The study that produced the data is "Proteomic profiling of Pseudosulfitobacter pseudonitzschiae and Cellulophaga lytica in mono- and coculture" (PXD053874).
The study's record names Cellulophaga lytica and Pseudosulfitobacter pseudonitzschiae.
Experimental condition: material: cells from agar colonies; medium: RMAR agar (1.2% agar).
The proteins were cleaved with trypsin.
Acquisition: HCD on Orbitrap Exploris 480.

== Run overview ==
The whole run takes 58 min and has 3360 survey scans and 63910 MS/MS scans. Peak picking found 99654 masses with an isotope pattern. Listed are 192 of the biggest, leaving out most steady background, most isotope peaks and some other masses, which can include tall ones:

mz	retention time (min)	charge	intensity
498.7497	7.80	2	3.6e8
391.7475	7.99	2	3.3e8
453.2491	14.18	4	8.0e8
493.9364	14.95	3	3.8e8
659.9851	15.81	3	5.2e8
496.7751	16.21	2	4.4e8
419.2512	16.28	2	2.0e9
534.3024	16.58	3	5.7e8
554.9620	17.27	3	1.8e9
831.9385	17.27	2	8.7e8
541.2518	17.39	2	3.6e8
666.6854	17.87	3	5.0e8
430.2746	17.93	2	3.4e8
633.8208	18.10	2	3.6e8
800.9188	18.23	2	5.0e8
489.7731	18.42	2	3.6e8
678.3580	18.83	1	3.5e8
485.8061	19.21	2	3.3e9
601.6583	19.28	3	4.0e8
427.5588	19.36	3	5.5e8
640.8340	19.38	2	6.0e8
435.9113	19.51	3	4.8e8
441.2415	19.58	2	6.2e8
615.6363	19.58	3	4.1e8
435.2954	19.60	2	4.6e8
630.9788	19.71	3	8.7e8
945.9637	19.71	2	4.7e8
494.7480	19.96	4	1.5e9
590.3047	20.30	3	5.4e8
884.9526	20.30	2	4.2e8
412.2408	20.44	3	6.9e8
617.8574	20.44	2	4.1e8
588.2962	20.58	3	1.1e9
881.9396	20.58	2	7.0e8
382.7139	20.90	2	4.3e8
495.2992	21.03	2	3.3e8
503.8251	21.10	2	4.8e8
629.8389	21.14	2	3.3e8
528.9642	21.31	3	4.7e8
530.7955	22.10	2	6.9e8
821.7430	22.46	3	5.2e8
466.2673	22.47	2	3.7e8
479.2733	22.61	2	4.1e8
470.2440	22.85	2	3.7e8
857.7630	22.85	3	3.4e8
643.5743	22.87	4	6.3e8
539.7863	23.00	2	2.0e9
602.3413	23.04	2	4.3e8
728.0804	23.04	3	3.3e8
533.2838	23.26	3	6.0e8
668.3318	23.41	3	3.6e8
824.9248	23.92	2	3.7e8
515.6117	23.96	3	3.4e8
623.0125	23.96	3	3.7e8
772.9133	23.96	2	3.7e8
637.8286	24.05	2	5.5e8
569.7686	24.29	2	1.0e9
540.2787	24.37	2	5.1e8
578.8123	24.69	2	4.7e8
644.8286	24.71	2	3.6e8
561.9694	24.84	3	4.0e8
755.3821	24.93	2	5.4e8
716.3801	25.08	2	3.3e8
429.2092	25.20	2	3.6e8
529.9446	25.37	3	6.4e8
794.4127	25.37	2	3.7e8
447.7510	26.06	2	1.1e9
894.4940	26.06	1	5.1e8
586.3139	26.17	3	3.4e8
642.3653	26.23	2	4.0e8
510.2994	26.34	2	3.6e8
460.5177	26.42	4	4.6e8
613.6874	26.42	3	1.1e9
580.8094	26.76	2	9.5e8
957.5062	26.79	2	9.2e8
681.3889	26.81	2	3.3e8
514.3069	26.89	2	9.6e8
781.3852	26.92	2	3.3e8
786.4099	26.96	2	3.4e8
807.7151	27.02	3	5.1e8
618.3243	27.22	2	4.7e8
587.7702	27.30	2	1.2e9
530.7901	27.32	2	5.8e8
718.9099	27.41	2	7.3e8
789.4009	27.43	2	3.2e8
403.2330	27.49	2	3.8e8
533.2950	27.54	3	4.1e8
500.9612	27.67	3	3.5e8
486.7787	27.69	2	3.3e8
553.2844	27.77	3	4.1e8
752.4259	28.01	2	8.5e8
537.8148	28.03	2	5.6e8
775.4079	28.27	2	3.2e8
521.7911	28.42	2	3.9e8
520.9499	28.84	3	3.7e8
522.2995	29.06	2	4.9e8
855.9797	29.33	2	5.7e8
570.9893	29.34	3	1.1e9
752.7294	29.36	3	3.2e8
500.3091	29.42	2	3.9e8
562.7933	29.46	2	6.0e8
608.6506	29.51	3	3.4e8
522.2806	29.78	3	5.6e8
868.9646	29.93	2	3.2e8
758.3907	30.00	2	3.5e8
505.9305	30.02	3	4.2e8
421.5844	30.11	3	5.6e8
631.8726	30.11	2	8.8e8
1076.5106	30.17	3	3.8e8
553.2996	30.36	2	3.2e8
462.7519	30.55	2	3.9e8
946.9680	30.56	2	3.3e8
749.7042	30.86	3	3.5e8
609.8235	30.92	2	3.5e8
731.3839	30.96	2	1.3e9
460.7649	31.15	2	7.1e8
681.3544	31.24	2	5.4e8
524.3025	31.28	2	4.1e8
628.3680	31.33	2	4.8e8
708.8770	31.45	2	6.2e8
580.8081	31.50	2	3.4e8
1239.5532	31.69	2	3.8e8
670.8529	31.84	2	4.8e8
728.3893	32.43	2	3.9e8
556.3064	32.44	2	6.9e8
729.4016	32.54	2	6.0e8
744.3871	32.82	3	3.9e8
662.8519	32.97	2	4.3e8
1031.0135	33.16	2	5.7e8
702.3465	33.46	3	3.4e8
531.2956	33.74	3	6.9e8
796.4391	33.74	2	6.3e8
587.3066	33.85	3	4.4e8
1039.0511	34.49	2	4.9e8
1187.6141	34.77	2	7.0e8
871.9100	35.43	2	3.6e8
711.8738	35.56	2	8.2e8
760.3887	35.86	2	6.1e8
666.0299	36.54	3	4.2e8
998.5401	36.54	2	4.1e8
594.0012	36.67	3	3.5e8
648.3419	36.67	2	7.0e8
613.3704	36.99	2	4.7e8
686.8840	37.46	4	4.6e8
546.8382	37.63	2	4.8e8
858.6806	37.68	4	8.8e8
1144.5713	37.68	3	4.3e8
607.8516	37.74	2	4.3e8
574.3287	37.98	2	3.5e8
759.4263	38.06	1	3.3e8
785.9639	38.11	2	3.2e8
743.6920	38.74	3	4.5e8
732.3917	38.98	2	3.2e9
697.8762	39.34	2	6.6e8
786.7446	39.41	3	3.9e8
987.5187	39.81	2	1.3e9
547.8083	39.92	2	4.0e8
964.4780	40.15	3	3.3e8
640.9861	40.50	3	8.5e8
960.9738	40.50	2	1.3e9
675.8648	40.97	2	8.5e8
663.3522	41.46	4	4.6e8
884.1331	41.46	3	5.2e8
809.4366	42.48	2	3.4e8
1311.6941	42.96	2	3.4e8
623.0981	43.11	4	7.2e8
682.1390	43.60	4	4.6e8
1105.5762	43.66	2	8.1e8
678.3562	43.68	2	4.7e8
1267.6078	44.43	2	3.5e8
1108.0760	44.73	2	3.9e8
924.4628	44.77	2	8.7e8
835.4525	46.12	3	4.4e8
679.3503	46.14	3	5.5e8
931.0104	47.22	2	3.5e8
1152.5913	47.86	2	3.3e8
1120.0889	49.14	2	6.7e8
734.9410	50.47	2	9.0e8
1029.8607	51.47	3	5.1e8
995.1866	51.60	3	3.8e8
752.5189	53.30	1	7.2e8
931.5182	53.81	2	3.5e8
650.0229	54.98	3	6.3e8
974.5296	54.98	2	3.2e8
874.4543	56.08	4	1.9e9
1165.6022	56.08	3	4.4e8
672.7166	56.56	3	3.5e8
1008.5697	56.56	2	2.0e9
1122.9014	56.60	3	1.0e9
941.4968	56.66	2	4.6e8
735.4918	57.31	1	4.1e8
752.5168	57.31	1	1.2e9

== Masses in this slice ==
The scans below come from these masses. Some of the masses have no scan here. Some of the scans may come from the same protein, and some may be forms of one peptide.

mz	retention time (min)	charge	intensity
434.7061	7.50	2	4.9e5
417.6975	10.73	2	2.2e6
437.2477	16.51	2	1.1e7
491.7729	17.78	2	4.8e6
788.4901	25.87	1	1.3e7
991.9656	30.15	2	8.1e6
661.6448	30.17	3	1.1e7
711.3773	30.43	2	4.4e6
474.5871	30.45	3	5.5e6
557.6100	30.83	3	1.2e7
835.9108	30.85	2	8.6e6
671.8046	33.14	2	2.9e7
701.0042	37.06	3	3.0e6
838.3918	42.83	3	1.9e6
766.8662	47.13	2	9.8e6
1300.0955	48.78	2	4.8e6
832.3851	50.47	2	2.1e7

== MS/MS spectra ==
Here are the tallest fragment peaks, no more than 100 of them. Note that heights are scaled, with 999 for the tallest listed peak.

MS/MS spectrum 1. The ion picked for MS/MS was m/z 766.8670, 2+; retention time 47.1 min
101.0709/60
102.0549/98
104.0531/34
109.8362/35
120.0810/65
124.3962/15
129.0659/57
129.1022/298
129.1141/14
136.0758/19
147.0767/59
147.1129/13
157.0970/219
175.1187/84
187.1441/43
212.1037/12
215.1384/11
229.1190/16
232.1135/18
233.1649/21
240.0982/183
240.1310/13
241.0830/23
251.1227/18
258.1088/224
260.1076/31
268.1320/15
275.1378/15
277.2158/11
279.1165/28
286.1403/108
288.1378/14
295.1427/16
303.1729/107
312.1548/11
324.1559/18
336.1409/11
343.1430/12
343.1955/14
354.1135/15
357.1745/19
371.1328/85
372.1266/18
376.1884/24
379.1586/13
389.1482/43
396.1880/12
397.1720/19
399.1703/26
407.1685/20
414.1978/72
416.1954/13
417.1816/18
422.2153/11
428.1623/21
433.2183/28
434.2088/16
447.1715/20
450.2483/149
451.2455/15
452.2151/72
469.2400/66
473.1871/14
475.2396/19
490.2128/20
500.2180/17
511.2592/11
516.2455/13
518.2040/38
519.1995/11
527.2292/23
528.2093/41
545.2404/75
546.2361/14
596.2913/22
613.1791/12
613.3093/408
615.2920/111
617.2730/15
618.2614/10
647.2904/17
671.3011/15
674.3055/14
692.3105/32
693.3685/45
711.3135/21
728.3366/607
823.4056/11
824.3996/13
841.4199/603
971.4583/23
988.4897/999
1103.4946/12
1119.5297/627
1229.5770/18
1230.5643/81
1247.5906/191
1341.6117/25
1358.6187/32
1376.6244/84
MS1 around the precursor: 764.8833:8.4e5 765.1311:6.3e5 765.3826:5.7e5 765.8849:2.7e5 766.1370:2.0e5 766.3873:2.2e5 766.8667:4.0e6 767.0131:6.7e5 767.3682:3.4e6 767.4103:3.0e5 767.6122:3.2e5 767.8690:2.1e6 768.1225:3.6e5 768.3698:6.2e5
Suggested sequence: GVEQMFIDYFQR
Certainty: very strong
Ions assigned: y7 = 988.4897, y8 = 1119.5297, y5 = 728.3366, y6 = 841.4199, y4 = 613.3093, a2 = 129.1022, internal EQ = 258.1088, b2 = 157.0970, y9 = 1247.5906, internal EQ-H2O = 240.0982, y3 = 450.2483, y9-H2O++ = 615.2920, b3 = 286.1403, Imm-E = 102.0549, y1 = 175.1187, y10 = 1376.6244, b10 = 1230.5643, b5 = 545.2404, b4 = 414.1978, Imm-F = 120.0810, Imm-Q = 101.0709, internal EQM = 389.1482, b5-NH3 = 528.2093, Imm-M = 104.0531, b11 = 1358.6187, b6 = 692.3105, internal QM = 260.1076, y3-NH3 = 433.2183, internal MF = 279.1165, internal FID = 376.1884, b5-H2O = 527.2292, y7-NH3 = 971.4583, y5-NH3 = 711.3135, Imm-Y = 136.0758, internal VEQ = 357.1745, b4-NH3 = 397.1720, y9-H2O = 1229.5770, internal MF-CO = 251.1227, internal QM-CO = 232.1135, internal VE = 229.1190, b3-H2O = 268.1320, Imm-R = 129.1141, y6-NH3 = 824.3996, b4-H2O = 396.1880, y6-H2O = 823.4056

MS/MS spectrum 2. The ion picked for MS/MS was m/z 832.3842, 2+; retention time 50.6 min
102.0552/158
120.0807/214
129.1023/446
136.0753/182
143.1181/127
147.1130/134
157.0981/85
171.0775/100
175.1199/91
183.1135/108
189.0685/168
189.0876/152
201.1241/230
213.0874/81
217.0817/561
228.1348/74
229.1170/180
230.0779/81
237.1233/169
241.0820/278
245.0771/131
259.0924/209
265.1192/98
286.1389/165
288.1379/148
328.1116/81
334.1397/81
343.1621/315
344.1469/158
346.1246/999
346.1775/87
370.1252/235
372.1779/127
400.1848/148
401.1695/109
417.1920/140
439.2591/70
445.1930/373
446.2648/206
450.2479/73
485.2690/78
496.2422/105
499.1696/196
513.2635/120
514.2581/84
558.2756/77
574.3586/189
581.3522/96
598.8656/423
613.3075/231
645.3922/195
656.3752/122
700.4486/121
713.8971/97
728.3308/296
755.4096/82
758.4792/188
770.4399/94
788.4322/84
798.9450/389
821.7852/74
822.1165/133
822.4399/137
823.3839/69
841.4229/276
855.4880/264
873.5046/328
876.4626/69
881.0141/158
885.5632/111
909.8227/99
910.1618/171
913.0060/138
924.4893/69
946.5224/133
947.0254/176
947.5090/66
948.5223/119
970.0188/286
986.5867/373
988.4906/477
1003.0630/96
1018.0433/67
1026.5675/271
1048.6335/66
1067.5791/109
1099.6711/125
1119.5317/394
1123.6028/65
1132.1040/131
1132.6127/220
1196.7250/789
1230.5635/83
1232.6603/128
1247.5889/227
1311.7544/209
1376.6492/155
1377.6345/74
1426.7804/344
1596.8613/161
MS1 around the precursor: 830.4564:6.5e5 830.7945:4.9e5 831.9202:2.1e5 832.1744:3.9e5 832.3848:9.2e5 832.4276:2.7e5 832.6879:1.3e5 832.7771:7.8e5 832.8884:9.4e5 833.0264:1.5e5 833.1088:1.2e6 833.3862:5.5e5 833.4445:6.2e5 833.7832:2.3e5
Relative to scan 1, the neutral mass is about 131.03 Da heavier. Recurring here: that scan's y3, y4, y5, y6, y7, y8, y9 and y10. Moved by the same mass: scan 1's b2 to 288.1379 (b3 here).
Suggested sequence: MGVEQMFIDYFQR
Certainty: very strong
Ions assigned: y7 = 988.4906, y8 = 1119.5317, y5 = 728.3308, y6 = 841.4229, y4 = 613.3075, y9 = 1247.5889, Imm-F = 120.0807, Imm-Y = 136.0753, b2 = 189.0685, Imm-E = 102.0552, y10 = 1376.6492, b3 = 288.1379, y1 = 175.1199, y9-NH3 = 1230.5635, y3 = 450.2479, p-H2O++ = 823.3839

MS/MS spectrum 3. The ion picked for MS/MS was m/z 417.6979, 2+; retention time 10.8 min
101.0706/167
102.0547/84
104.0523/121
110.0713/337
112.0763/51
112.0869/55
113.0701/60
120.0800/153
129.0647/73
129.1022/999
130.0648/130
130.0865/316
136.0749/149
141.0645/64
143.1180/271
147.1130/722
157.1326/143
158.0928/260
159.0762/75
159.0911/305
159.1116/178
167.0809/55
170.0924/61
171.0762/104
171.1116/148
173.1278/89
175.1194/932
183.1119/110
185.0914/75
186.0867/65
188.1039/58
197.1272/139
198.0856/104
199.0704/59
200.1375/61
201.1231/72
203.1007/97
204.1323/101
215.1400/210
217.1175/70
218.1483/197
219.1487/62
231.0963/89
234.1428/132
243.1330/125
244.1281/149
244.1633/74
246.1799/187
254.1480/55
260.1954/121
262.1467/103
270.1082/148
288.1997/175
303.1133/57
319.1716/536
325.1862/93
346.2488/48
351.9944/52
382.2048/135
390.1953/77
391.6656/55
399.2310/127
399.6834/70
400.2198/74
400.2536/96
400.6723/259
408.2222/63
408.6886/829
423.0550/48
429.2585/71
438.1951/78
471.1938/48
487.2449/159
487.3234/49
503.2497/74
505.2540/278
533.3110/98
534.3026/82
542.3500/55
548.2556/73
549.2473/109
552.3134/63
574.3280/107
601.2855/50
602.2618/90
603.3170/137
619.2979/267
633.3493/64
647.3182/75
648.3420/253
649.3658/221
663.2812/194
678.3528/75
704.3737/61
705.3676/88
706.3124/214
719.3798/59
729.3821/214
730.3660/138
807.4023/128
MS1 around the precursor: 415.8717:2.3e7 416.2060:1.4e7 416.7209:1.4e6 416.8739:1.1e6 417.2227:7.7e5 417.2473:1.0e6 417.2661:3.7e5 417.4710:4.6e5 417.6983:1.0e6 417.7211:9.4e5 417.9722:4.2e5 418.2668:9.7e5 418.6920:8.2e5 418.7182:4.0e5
Suggested sequence: QSNWGSR
Certainty: very strong
Ions assigned: y1 = 175.1194, p-H2O++ = 408.6886, y3 = 319.1716, Imm-W = 159.0911, y4 = 505.2540, y5 = 619.2979, y1-NH3 = 158.0928, a1 = 101.0706, y4-H2O = 487.2449, y4-H2O++ = 244.1281, b2-H2O = 198.0856, y2 = 262.1467, y5-NH3 = 602.2618, b2-NH3 = 199.0704, a2 = 188.1039, Imm-R-NH3 = 112.0869, y5-H2O = 601.2855

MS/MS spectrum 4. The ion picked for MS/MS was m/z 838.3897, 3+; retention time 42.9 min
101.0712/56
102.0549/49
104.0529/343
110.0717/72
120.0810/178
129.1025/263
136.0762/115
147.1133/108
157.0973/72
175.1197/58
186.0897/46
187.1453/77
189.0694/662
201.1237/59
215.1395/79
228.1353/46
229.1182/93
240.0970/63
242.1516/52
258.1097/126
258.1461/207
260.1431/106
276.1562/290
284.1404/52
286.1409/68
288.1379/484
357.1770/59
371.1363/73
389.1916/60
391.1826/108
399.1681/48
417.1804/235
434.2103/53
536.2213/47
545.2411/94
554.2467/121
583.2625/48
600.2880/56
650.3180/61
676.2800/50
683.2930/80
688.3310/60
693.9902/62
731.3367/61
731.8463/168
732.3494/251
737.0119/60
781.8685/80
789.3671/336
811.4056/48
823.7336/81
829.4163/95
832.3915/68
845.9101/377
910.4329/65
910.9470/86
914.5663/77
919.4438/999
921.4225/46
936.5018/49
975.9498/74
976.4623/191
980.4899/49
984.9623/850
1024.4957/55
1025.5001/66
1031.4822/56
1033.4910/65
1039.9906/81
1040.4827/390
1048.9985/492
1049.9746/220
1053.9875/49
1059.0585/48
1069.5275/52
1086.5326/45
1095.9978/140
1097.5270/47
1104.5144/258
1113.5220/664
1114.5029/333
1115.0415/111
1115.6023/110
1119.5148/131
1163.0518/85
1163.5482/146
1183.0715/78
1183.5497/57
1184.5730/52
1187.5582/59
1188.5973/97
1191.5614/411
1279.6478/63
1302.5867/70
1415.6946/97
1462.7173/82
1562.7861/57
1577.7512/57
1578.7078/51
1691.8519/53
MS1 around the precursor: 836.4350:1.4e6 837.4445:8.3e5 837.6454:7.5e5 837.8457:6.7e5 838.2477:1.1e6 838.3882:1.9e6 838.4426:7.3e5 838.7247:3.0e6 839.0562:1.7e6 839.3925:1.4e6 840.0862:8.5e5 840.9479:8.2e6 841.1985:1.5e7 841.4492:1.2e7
Compared with scan 2, the neutral mass is about 849.39 Da heavier. Shared peaks include that scan's b2 and b3. Moved by the same mass: that scan's y1 to 1024.4957 (y8 here), y4 to 1462.7173 (y11 here).
Suggested sequence: MGVEQMFIDYFQRGKEYDEK
Certainty: very strong
Ions assigned: y14++ = 919.4438, y15++ = 984.9623, y17++ = 1113.5220, b2 = 189.0694, y16++ = 1048.9985, b3 = 288.1379, y19++ = 1191.5614, y16-NH3++ = 1040.4827, y13++ = 845.9101, Imm-M = 104.0529, y12++ = 789.3671, y2 = 276.1562, y1-H2O = 129.1025, y17-H2O++ = 1104.5144, y11++ isotope = 732.3494, b4 = 417.1804, y2-H2O = 258.1461, y15-NH3++ = 976.4623, Imm-F = 120.0810, y11++ = 731.8463, y18++ isotope = 1163.5482, b18++ = 1119.5148, internal EQ = 258.1097, y4 = 554.2467, Imm-Y = 136.0762, y1 = 147.1133, y3 = 391.1826, a3 = 260.1431, b5 = 545.2411, internal VE = 229.1182, y18++ = 1163.0518, y11 = 1462.7173, y16-H2O++ = 1039.9906, y5 = 683.2930, y15-H2O++ = 975.9498, internal GV = 157.0973, internal GVE = 286.1409, p-H2O+++ = 832.3915, y8 isotope = 1025.5001, y14-H2O++ = 910.4329, internal EQ-H2O = 240.0970, y10++ = 650.3180, internal VE-CO = 201.1237, internal VEQ = 357.1770, Imm-Q = 101.0712, y8 = 1024.4957, b6 = 676.2800, Imm-E = 102.0549, b4-H2O = 399.1681, internal EQMF = 536.2213

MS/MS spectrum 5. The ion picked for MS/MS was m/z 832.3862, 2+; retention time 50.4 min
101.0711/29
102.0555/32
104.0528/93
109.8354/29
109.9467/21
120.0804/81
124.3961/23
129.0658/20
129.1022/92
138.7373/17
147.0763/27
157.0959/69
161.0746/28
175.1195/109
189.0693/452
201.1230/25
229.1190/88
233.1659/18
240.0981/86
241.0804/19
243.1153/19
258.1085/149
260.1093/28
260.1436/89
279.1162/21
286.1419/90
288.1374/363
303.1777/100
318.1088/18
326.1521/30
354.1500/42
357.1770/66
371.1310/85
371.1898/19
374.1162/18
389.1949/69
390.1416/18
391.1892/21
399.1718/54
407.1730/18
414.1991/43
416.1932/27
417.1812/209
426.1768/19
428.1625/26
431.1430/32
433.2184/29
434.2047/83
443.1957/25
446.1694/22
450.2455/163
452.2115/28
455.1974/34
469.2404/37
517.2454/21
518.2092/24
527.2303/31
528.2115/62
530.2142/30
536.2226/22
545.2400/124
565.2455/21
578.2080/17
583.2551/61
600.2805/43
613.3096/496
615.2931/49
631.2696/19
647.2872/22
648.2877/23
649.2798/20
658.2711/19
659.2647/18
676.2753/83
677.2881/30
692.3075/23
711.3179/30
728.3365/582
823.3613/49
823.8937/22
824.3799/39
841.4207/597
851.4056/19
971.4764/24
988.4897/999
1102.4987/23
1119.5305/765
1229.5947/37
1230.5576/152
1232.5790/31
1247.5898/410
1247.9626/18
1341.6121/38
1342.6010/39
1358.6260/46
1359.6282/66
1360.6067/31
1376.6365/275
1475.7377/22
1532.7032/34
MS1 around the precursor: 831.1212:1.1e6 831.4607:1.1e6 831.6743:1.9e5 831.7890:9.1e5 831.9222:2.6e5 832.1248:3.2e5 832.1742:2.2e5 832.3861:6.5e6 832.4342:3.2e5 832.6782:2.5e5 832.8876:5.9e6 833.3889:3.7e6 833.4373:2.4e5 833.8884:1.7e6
The same precursor as scan 2 and at about the same time. Shared peaks include scan 2's y3, y4, y5, y6, y7, y8, y9 and y10.
Suggested sequence: MGVEQMFIDYFQR
Certainty: very strong
Ions assigned: y7 = 988.4897, y8 = 1119.5305, y6 = 841.4207, y5 = 728.3365, y4 = 613.3096, b2 = 189.0693, y9 = 1247.5898, b3 = 288.1374, y10 = 1376.6365, b4 = 417.1812, y3 = 450.2455, y9-NH3 = 1230.5576, internal EQ = 258.1085, b5 = 545.2400, y1 = 175.1195, y2 = 303.1777, Imm-M = 104.0528, internal GV-CO = 129.1022, internal GVE = 286.1419, a3 = 260.1436, internal VE = 229.1190, internal EQ-H2O = 240.0981, b6 = 676.2753, Imm-F = 120.0804, internal GV = 157.0959, y10-H2O isotope = 1359.6282, internal VEQ = 357.1770, b5-NH3 = 528.2115, b4-H2O = 399.1718, y9-H2O++ = 615.2931, y10-H2O = 1358.6260, internal GVEQ = 414.1991, Imm-E = 102.0555, b5-H2O = 527.2303, y5-NH3 = 711.3179, Imm-Q = 101.0711, y3-NH3 = 433.2184, a2 = 161.0746, internal VE-CO = 201.1230, a6 = 648.2877, y8-NH3 = 1102.4987, a5 = 517.2454, internal MF = 279.1162, b6-H2O = 658.2711, internal QMF = 407.1730

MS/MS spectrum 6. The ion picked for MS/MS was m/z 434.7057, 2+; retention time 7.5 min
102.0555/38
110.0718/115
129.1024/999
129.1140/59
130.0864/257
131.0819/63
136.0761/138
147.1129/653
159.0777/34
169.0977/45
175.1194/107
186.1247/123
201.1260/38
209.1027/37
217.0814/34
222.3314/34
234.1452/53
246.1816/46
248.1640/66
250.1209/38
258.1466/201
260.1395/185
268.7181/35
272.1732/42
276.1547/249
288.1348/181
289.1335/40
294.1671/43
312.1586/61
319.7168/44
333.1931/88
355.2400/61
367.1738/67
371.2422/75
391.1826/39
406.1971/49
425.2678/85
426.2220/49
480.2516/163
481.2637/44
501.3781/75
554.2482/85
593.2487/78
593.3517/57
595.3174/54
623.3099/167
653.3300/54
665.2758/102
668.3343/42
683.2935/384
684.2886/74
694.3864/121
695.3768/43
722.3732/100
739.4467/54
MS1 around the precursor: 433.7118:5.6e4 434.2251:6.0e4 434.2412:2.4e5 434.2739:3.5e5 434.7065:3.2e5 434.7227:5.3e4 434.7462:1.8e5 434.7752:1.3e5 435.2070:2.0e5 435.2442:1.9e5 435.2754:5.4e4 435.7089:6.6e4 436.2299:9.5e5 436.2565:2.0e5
Against scan 4, the neutral mass is about 1644.75 Da lighter. Recurring here: scan 4's y1, y2, y3, y4 and y5.
Suggested sequence: GKEYDEK
Certainty: very strong
Ions assigned: y1-H2O = 129.1024, y1 = 147.1129, y5 = 683.2935, y1-NH3 = 130.0864, y2 = 276.1547, y2-H2O = 258.1466, Imm-Y = 136.0761, b2 = 186.1247, y5-H2O = 665.2758, y4 = 554.2482, b5 = 593.2487, y6++ = 406.1971, b2-NH3 = 169.0977, y3 = 391.1826, Imm-E = 102.0555

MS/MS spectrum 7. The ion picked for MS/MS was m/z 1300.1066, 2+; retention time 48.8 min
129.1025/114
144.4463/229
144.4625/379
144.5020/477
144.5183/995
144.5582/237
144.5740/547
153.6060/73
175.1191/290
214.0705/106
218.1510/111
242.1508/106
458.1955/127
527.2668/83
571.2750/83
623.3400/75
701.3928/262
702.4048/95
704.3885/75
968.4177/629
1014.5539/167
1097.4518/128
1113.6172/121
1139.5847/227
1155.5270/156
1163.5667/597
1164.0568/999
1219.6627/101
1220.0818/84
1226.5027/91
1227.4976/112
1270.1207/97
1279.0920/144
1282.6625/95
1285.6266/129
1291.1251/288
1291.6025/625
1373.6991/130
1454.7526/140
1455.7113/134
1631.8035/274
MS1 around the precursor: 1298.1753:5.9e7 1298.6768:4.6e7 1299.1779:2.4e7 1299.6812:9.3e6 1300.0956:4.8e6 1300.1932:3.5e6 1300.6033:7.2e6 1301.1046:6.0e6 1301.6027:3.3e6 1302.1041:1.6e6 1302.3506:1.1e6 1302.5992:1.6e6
Suggested sequence: SGEPYRYDEEMEVIAEIINGER
Certainty: strong
Ions assigned: b8 = 968.4177, p-NH3++ = 1291.6025, y19++ = 1163.5667, y1 = 175.1191, y14 = 1631.8035, y6 = 701.3928, y9 = 1014.5539, y12 = 1373.6991, b9 = 1097.4518, y4-NH3 = 458.1955, y10 = 1113.6172, b10 isotope = 1227.4976, b10 = 1226.5027, y5-NH3 = 571.2750

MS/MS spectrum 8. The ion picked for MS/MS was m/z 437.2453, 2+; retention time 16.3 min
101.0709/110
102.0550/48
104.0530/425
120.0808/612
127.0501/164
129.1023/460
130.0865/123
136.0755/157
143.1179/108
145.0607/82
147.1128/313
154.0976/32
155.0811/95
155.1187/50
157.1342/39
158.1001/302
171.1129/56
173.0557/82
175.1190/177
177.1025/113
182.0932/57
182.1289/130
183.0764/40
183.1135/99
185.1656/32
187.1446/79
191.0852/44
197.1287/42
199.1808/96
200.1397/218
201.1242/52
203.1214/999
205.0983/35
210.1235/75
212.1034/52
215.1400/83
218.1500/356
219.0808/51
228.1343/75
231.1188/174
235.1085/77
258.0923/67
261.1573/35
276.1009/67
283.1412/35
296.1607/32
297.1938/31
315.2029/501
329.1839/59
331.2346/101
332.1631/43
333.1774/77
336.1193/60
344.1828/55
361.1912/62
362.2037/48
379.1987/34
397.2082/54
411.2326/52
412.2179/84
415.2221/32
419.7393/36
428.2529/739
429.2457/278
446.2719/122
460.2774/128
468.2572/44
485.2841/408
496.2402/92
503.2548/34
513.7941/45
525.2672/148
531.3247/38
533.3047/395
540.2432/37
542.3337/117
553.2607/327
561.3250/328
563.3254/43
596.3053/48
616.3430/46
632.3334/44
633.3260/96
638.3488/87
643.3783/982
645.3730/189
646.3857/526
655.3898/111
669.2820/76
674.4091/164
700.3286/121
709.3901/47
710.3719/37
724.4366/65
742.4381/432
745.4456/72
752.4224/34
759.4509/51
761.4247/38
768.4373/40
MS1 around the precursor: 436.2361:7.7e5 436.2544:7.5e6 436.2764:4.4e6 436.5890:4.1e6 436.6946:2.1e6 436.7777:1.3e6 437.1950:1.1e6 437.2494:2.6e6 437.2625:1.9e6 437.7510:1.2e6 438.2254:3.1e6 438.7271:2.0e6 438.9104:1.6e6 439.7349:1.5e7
Suggested sequence: MVTINPAK
Certainty: strong
Ions assigned: a2 = 203.1214, y6 = 643.3783, internal VTIN = 428.2529, y3 = 315.2029, y1-H2O = 129.1023, Imm-M = 104.0530, y2 = 218.1500, y1 = 147.1128, y4 = 429.2457, y2-H2O = 200.1397, b2 = 231.1188, y1-NH3 = 130.0865, y5 = 542.3337, y4-NH3 = 412.2179, y7-H2O = 724.4366, internal TIN = 329.1839, y4-H2O = 411.2326, y2-NH3 = 201.1242, b3 = 332.1631, internal NPA = 283.1412, y3-H2O = 297.1938
Looks chimeric with: GDFGYDAK (2+, m/z 436.69): b2 = 173.0557, y3 = 333.1774, y4 = 496.2402, y5 = 553.2607, y6 = 700.3286

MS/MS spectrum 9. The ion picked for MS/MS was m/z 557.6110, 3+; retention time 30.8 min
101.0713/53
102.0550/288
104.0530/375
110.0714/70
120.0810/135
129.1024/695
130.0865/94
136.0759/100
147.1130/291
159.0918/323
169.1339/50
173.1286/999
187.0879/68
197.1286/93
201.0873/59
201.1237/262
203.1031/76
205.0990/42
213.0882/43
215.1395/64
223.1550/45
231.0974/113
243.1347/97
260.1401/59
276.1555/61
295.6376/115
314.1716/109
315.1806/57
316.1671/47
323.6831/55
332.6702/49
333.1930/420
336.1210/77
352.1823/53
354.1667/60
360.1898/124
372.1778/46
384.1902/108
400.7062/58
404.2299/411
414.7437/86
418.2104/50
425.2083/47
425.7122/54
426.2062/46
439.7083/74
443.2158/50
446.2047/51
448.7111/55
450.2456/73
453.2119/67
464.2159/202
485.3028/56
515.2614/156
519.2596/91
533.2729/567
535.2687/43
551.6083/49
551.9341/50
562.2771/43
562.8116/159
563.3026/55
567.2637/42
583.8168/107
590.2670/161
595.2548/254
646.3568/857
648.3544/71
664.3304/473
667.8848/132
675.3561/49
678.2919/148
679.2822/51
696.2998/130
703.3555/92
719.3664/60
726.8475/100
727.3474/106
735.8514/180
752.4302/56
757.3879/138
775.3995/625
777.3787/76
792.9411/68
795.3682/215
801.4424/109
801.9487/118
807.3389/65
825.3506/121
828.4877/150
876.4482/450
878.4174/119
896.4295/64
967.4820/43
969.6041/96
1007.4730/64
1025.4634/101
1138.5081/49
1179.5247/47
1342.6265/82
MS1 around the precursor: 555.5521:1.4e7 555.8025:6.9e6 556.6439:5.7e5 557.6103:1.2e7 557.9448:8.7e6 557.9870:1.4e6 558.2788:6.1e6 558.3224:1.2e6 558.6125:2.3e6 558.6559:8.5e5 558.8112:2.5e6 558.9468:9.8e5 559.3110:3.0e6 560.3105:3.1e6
Suggested sequence: TVKYGDMTELEAWK
Certainty: very strong
Ions assigned: a2 = 173.1286, y5 = 646.3568, y1-H2O = 129.1024, y6 = 775.3995, y4 = 533.2729, b6 = 664.3304, y7 = 876.4482, y2 = 333.1930, y3 = 404.2299, Imm-M = 104.0530, Imm-W = 159.0918, y1 = 147.1130, Imm-E = 102.0550, b2 = 201.1237, b7 = 795.3682, internal KYGD = 464.2159, y12++ = 735.8514, y10++ = 590.2670, y4-H2O = 515.2614, y6-H2O = 757.3879, b8-H2O = 878.4174, internal TE = 231.0974, internal LEA = 314.1716, y12-H2O++ isotope = 727.3474, b9 = 1025.4634, Imm-Y = 136.0759, y12-H2O++ = 726.8475, internal EL = 243.1347, y1-NH3 = 130.0865, internal YGD = 336.1210, internal TE-CO = 203.1031, b8-H2O++ = 439.7083, internal EL-CO = 215.1395, internal ELE-H2O = 354.1667, internal EA = 201.0873, y2-H2O = 315.1806, b8++ = 448.7111, y5++ = 323.6831, p-NH3+++ = 551.9341, internal ELEA = 443.2158, p-H2O+++ = 551.6083, b6++ = 332.6702, y2-NH3 = 316.1671, internal ELE = 372.1778, internal TE-H2O = 213.0882

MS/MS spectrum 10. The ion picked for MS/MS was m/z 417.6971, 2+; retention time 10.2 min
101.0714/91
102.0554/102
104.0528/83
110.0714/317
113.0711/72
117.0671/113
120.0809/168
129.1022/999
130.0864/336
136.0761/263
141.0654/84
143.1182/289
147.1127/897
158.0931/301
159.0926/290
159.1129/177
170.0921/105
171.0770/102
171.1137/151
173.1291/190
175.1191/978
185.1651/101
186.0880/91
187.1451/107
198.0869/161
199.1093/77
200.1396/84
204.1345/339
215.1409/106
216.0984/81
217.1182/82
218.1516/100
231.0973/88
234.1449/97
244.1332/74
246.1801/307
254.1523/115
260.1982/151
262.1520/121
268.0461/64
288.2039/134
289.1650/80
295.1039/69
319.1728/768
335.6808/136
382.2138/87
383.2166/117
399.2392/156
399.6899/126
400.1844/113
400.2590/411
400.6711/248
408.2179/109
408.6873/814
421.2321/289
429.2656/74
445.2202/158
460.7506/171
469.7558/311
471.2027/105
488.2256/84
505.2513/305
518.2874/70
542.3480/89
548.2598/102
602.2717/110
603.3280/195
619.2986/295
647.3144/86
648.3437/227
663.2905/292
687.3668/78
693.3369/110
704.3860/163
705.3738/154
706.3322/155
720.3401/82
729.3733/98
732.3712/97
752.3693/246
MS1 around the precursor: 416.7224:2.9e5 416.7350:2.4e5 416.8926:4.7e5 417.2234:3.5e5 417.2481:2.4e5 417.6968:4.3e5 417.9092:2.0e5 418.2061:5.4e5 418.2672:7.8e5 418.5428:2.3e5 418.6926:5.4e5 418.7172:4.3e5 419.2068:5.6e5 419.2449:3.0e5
The same precursor as scan 3. Recurring here: that scan's y1, y2, y3, y4 and y5.
Suggested sequence: QSNWGSR
Certainty: very strong
Ions assigned: y1 = 175.1191, p-H2O++ = 408.6873, y3 = 319.1728, y4 = 505.2513, y1-NH3 = 158.0931, y5 = 619.2986, Imm-W = 159.0926, b2-H2O = 198.0869, y6 = 706.3322, y2 = 262.1520, y5-NH3 = 602.2717, a1 = 101.0714, y4-NH3 = 488.2256, b2 = 216.0984

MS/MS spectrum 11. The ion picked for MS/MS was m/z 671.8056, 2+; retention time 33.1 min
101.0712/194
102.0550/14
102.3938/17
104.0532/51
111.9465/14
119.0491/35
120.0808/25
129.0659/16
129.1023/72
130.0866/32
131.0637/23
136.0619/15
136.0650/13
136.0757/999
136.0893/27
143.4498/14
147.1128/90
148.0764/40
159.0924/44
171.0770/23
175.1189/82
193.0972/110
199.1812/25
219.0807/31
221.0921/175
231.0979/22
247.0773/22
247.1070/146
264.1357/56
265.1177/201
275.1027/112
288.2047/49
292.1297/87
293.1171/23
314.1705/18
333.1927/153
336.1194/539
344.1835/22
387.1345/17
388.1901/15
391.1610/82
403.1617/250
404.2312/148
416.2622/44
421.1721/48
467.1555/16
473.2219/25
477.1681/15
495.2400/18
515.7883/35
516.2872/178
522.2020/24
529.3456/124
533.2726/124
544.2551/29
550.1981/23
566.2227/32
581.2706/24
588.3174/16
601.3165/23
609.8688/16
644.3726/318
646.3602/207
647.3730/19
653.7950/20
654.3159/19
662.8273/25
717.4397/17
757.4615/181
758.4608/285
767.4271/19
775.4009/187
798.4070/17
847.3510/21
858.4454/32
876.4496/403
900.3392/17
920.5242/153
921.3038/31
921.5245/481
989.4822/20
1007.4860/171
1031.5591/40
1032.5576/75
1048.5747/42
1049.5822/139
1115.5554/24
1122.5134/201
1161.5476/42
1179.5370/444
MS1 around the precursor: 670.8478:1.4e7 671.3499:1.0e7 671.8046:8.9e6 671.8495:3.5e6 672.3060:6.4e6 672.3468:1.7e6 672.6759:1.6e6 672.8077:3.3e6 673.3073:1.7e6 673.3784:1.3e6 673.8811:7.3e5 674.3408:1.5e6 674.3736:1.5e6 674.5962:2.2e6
Compared with scan 9, the neutral mass is about 328.21 Da lighter. The peaks in common include that scan's y1, y2, y3, y4, y5, y6 and y7. Moved by the same mass: scan 9's b6 to 336.1194 (b3 here), b7 to 467.1555 (b4 here).
Suggested sequence: YGDMTELEAWK
Certainty: very strong
Ions assigned: Imm-Y = 136.0757, b3 = 336.1194, y10 = 1179.5370, y7 = 876.4496, y5 = 646.3602, y9 = 1122.5134, y6 = 775.4009, b2 = 221.0921, y8 = 1007.4860, y2 = 333.1927, y3 = 404.2312, y4 = 533.2726, a2 = 193.0972, y1 = 147.1128, y1-H2O = 129.1023, Imm-M = 104.0532, Imm-W = 159.0924, y7-H2O = 858.4454, y1-NH3 = 130.0866, internal DM-CO = 219.0807, internal TELE = 473.2219, y10-H2O++ = 581.2706, b5-H2O = 550.1981, internal DM = 247.0773, internal TEL = 344.1835, internal TE = 231.0979, y8-H2O = 989.4822, internal LEA = 314.1705, y8-H2O++ = 495.2400, b4 = 467.1555, internal DMTE = 477.1681, Imm-E = 102.0550
Looks chimeric with: EYQYIDLQLR (2+, m/z 670.85): y1 = 175.1189, y2 = 288.2047, y3 = 416.2622, b3 = 421.1721, y4 = 529.3456, y5 = 644.3726, y6 = 757.4615, y7 = 920.5242, y8 = 1048.5747

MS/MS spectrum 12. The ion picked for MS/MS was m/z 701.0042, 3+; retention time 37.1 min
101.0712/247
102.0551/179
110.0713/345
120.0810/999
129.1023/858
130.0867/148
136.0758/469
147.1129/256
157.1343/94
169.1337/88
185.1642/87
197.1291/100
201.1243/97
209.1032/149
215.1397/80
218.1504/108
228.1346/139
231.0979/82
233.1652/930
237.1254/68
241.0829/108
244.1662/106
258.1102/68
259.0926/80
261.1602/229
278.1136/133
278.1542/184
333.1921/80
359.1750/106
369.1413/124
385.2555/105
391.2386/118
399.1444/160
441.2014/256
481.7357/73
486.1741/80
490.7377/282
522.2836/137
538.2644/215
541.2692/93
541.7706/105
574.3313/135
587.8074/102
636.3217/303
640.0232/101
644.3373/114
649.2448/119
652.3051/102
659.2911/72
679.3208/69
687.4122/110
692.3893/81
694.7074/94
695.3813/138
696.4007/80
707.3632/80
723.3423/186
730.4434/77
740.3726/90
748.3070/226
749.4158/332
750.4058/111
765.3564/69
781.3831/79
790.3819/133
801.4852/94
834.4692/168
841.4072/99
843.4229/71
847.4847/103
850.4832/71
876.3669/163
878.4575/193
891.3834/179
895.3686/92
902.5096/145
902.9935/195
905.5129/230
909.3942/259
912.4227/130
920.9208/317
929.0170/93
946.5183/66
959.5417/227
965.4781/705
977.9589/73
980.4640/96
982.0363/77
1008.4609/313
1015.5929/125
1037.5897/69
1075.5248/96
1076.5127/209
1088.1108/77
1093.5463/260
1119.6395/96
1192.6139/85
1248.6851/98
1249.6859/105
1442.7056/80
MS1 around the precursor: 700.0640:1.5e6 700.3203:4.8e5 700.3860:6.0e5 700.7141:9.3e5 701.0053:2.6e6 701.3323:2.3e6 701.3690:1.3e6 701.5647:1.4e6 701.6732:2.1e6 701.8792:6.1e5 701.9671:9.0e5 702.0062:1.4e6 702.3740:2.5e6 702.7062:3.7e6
Suggested sequence: FISC[+71.0371]HSYVQSEINMLMK
Certainty: strong
Ions assigned: Imm-F = 120.0810, a2 = 233.1652, y1-H2O = 129.1023, y8 = 965.4781, Imm-Y = 136.0758, Imm-H = 110.0713, y6 = 749.4158, y15++ = 920.9208, b8 = 1008.4609, y5 = 636.3217, y9 = 1093.5463, b7 = 909.3942, y1 = 147.1129, Imm-Q = 101.0712, b2 = 261.1602, y9-H2O++ = 538.2644, y9-NH3 = 1076.5127, y7 = 878.4575, y2 = 278.1542, Imm-E = 102.0551, b7-H2O = 891.3834, internal SC[+71.0371]H = 399.1444, y1-NH3 = 130.0867, internal VQ = 228.1346, y4 = 522.2836, y13++ = 790.3819, b15++ = 912.4227, y3 = 391.2386, internal INM = 359.1750, y10-H2O++ = 587.8074, internal IS = 201.1243, a8 = 980.4640, y9-H2O = 1075.5248, y10 = 1192.6139, y12 = 1442.7056, internal SC[+71.0371]HS = 486.1741, y13-H2O++ = 781.3831, b16++ = 977.9589, b5 = 659.2911

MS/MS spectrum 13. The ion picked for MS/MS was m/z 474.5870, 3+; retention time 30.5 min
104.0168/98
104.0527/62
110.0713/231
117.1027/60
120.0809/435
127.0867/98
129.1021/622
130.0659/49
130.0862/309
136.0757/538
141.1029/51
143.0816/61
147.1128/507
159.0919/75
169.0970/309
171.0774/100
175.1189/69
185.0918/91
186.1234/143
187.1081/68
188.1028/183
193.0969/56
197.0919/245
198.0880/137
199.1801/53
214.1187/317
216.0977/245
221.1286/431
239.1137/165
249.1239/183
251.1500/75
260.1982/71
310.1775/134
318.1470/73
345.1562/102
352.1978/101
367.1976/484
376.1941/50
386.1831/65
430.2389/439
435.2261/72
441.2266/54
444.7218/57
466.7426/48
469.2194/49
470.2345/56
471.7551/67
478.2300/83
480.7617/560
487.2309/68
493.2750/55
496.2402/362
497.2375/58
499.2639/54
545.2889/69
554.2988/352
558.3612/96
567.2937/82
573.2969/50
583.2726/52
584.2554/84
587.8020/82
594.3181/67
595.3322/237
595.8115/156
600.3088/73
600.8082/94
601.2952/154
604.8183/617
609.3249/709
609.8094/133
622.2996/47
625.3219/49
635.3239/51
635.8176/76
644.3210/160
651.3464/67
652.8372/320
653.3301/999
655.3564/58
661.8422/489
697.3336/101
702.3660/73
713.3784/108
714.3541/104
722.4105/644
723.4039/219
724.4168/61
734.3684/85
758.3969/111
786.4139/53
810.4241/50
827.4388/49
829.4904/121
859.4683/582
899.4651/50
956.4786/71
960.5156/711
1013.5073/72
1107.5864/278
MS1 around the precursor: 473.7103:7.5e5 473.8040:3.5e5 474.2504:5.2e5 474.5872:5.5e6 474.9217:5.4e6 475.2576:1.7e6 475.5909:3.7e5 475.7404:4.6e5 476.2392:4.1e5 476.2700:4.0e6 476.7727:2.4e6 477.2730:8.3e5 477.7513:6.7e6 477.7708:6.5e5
Suggested sequence: VNTFTHILEGYK
Certainty: very strong
Ions assigned: y11-NH3++ = 653.3301, y8 = 960.5156, y5 = 609.3249, y6 = 722.4105, y1-H2O = 129.1021, y10++ = 604.8183, y7 = 859.4683, y8++ = 480.7617, Imm-Y = 136.0757, y1 = 147.1128, y11++ = 661.8422, y3 = 367.1976, y7++ = 430.2389, Imm-F = 120.0809, internal TF-CO = 221.1286, y4 = 496.2402, y9++ = 554.2988, y11-H2O++ = 652.8372, b2 = 214.1187, y1-NH3 = 130.0862, y9 = 1107.5864, b2-NH3 = 197.0919, internal NT = 216.0977, Imm-H = 110.0713, internal TF = 249.1239, internal NT-CO = 188.1028, internal TH = 239.1137, y10-H2O++ = 595.8115, a2 = 186.1234, internal NT-H2O = 198.0880, y2 = 310.1775, internal THI = 352.1978, y4-H2O = 478.2300, internal HI = 251.1500, y9-H2O++ = 545.2889, internal TFTH = 487.2309, y8-H2O++ = 471.7551, internal FTH = 386.1831, internal HILE = 493.2750, internal FTHI = 499.2639

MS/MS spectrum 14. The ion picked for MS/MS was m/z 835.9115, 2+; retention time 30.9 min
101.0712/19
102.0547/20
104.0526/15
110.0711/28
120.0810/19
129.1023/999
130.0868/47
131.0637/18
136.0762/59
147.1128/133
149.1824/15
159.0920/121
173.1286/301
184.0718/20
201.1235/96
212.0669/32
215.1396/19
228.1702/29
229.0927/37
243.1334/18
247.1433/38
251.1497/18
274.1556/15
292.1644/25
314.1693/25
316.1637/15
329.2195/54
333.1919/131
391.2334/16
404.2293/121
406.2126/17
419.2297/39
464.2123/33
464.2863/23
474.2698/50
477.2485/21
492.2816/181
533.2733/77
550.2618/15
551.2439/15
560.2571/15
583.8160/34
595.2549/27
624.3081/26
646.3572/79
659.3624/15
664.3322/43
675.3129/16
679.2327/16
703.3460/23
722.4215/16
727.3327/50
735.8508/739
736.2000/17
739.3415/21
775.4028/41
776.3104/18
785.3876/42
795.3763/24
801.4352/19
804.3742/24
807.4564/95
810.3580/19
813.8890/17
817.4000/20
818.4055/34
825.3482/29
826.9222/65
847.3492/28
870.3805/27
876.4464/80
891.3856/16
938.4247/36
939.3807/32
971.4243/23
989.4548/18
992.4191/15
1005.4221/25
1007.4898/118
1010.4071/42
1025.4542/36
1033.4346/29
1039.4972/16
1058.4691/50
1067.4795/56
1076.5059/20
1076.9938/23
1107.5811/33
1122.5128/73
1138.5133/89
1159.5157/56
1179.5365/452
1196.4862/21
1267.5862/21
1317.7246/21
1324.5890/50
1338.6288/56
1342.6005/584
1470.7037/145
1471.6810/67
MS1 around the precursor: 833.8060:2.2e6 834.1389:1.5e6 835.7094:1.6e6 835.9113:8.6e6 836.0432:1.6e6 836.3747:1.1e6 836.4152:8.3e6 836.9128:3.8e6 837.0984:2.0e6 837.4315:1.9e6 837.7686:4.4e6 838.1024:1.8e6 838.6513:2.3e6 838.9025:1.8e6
The same neutral mass as scan 9, at another charge and at about the same time. Recurring here: scan 9's y1, y2, y3, y4, y5, y6, y7 and y12++.
Suggested sequence: TVKYGDMTELEAWK
Certainty: very strong
Ions assigned: y1-H2O = 129.1023, y12++ = 735.8508, y11 = 1342.6005, y10 = 1179.5365, a2 = 173.1286, b4 = 492.2816, y12 = 1470.7037, y1 = 147.1128, y2 = 333.1919, y3 = 404.2293, Imm-W = 159.0920, y8 = 1007.4898, b2 = 201.1235, y7 = 876.4464, y5 = 646.3572, y4 = 533.2733, y9 = 1122.5128, Imm-Y = 136.0762, b12 = 1338.6288, b3 = 329.2195, y11-H2O = 1324.5890, y12-NH3++ = 727.3327, b4-H2O = 474.2698, y1-NH3 = 130.0868, b6 = 664.3322, y13++ = 785.3876, y6 = 775.4028, b9 = 1025.4542, internal KYGD = 464.2123, internal VK = 228.1702, internal KY = 292.1644, internal LEA = 314.1693, b7 = 795.3763, a4 = 464.2863, b11 = 1267.5862, Imm-E = 102.0547, internal EL-CO = 215.1396, internal EL = 243.1334, internal VKY = 391.2334, Imm-M = 104.0526, y2-NH3 = 316.1637
Looks chimeric with: NNPNKDGYESNLTSTMDFAMQK (3+, m/z 835.71): b2 = 229.0927, y3 = 406.2126, y4 = 477.2485, y6 = 739.3415, y7 = 870.3805, y9 = 1058.4691, y10 = 1159.5157

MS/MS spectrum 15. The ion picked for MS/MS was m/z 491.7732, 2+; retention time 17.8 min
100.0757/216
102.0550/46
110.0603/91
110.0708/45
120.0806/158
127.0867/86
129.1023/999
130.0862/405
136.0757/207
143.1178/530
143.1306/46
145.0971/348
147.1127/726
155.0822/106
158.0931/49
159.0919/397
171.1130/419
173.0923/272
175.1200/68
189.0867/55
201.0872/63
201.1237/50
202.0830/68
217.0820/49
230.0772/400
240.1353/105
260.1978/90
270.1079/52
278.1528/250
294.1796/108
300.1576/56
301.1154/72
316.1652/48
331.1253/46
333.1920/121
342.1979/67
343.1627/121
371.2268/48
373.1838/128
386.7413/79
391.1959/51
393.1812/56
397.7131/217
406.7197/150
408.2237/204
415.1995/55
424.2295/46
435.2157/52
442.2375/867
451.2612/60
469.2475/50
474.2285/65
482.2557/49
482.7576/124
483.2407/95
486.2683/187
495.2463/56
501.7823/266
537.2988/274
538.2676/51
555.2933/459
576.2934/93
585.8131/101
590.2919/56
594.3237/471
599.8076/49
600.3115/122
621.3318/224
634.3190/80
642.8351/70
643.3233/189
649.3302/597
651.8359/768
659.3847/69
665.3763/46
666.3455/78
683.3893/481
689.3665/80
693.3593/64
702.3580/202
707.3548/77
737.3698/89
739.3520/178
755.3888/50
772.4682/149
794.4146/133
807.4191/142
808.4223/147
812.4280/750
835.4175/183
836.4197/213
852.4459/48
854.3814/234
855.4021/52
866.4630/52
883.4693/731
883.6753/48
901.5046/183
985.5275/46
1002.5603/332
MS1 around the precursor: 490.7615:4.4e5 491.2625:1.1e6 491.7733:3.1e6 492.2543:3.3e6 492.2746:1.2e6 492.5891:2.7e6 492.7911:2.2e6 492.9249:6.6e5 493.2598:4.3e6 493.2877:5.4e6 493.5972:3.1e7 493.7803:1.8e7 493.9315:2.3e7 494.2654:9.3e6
Suggested sequence: VAEKFNFK
Certainty: very strong
Ions assigned: y1-H2O = 129.1023, y7++ = 442.2375, y6 = 812.4280, y7 = 883.4693, y1 = 147.1127, a2 = 143.1178, y5 = 683.3893, y4 = 555.2933, b2 = 171.1130, y1-NH3 = 130.0862, y4++ = 278.1528, y6-H2O++ = 397.7131, y3 = 408.2237, Imm-F = 120.0806, y6++ = 406.7197, y6-H2O = 794.4146, y2 = 294.1796, b6 = 689.3665, y5++ = 342.1979, b3 = 300.1576, y3-NH3 = 391.1959, y4-NH3 = 538.2676, Imm-E = 102.0550

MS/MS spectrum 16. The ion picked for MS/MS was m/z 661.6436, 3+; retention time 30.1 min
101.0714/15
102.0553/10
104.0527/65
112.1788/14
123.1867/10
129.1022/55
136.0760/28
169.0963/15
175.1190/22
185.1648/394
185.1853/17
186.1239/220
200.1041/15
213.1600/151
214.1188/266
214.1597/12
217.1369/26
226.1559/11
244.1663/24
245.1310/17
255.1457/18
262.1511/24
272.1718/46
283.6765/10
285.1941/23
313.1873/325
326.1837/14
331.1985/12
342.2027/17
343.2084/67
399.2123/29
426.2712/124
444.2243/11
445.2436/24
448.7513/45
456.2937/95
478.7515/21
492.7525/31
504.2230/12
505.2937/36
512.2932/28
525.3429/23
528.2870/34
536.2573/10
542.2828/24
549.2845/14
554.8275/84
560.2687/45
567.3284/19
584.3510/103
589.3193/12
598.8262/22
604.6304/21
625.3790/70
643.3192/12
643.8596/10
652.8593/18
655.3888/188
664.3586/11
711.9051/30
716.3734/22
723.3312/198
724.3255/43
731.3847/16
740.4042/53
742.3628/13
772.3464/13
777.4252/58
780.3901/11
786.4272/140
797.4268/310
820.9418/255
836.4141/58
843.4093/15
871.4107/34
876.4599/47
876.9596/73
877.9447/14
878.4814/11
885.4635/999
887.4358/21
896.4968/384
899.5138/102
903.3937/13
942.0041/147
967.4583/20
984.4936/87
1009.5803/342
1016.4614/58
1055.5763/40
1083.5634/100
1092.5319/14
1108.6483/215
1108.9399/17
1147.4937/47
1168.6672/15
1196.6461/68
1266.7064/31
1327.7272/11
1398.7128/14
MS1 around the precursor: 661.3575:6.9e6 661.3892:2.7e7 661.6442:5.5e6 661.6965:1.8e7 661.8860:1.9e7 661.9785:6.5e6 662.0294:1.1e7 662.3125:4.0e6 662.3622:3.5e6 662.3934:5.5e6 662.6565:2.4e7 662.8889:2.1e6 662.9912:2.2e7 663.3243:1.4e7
Suggested sequence: LKWGESADEMIYDNSPK
Certainty: very strong
Ions assigned: y3-H2O = 313.1873, y4-H2O++ = 214.1188, y6 = 723.3312, Imm-M = 104.0527, y7 = 836.4141, b9 = 1016.4614, y1-H2O = 129.1022, b10 = 1147.4937, y5 = 560.2687, Imm-Y = 136.0760, y2 = 244.1663, y4 = 445.2436, b8 = 887.4358, y8 = 967.4583, y3 = 331.1985, y2-H2O = 226.1559, b8++ = 444.2243, Imm-E = 102.0553
Looks chimeric with: VIESMRPNGVLMAQIAPR (3+, m/z 661.36): y1 = 175.1190, b2 = 213.1600, y2 = 272.1718, b3 = 342.2027, y3 = 343.2084, y4 = 456.2937, y5 = 584.3510, y6 = 655.3888, b6 = 716.3734, y7 = 786.4272, y8 = 899.5138, b9 = 984.4936, b10 = 1083.5634, b11 = 1196.6461, y12 = 1266.7064

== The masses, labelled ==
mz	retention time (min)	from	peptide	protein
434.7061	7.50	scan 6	GKEYDEK	Amidohydrolase (F0RH69)
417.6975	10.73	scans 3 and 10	QSNWGSR	Amidohydrolase (F0RH69)
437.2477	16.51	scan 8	MVTINPAK	Amidohydrolase (F0RH69)
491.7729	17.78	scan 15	VAEKFNFK	Amidohydrolase (F0RH69)
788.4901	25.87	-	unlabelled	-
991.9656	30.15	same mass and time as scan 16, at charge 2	LKWGESADEMIYDNSPK	Amidohydrolase (F0RH69)
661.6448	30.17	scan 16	LKWGESADEMIYDNSPK	Amidohydrolase (F0RH69)
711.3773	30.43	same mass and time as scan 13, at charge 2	VNTFTHILEGYK	Amidohydrolase (F0RH69)
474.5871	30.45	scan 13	VNTFTHILEGYK	Amidohydrolase (F0RH69)
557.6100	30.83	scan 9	TVKYGDMTELEAWK	Amidohydrolase (F0RH69)
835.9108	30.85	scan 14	TVKYGDMTELEAWK	Amidohydrolase (F0RH69)
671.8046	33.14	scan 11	YGDMTELEAWK	Amidohydrolase (F0RH69)
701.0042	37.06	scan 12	FISC[+71.0371]HSYVQSEINMLMK	Amidohydrolase (F0RH69)
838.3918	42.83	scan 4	MGVEQMFIDYFQRGKEYDEK	Amidohydrolase (F0RH69)
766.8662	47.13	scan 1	GVEQMFIDYFQR	Amidohydrolase (F0RH69)
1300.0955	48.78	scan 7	SGEPYRYDEEMEVIAEIINGER	Amidohydrolase (F0RH69)
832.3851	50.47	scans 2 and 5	MGVEQMFIDYFQR	Amidohydrolase (F0RH69)

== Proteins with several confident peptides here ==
- Scans 1, 2, 3, 4, 5, 6, 7, 8, 9, 10, 11, 12, 13, 14, 15 and 16: 13 peptides of Amidohydrolase (Celly_0272, F0RH69). These scans cover residues 682-698, 710-716, 724-743, 746-804 and 867-888 of its 985 residues.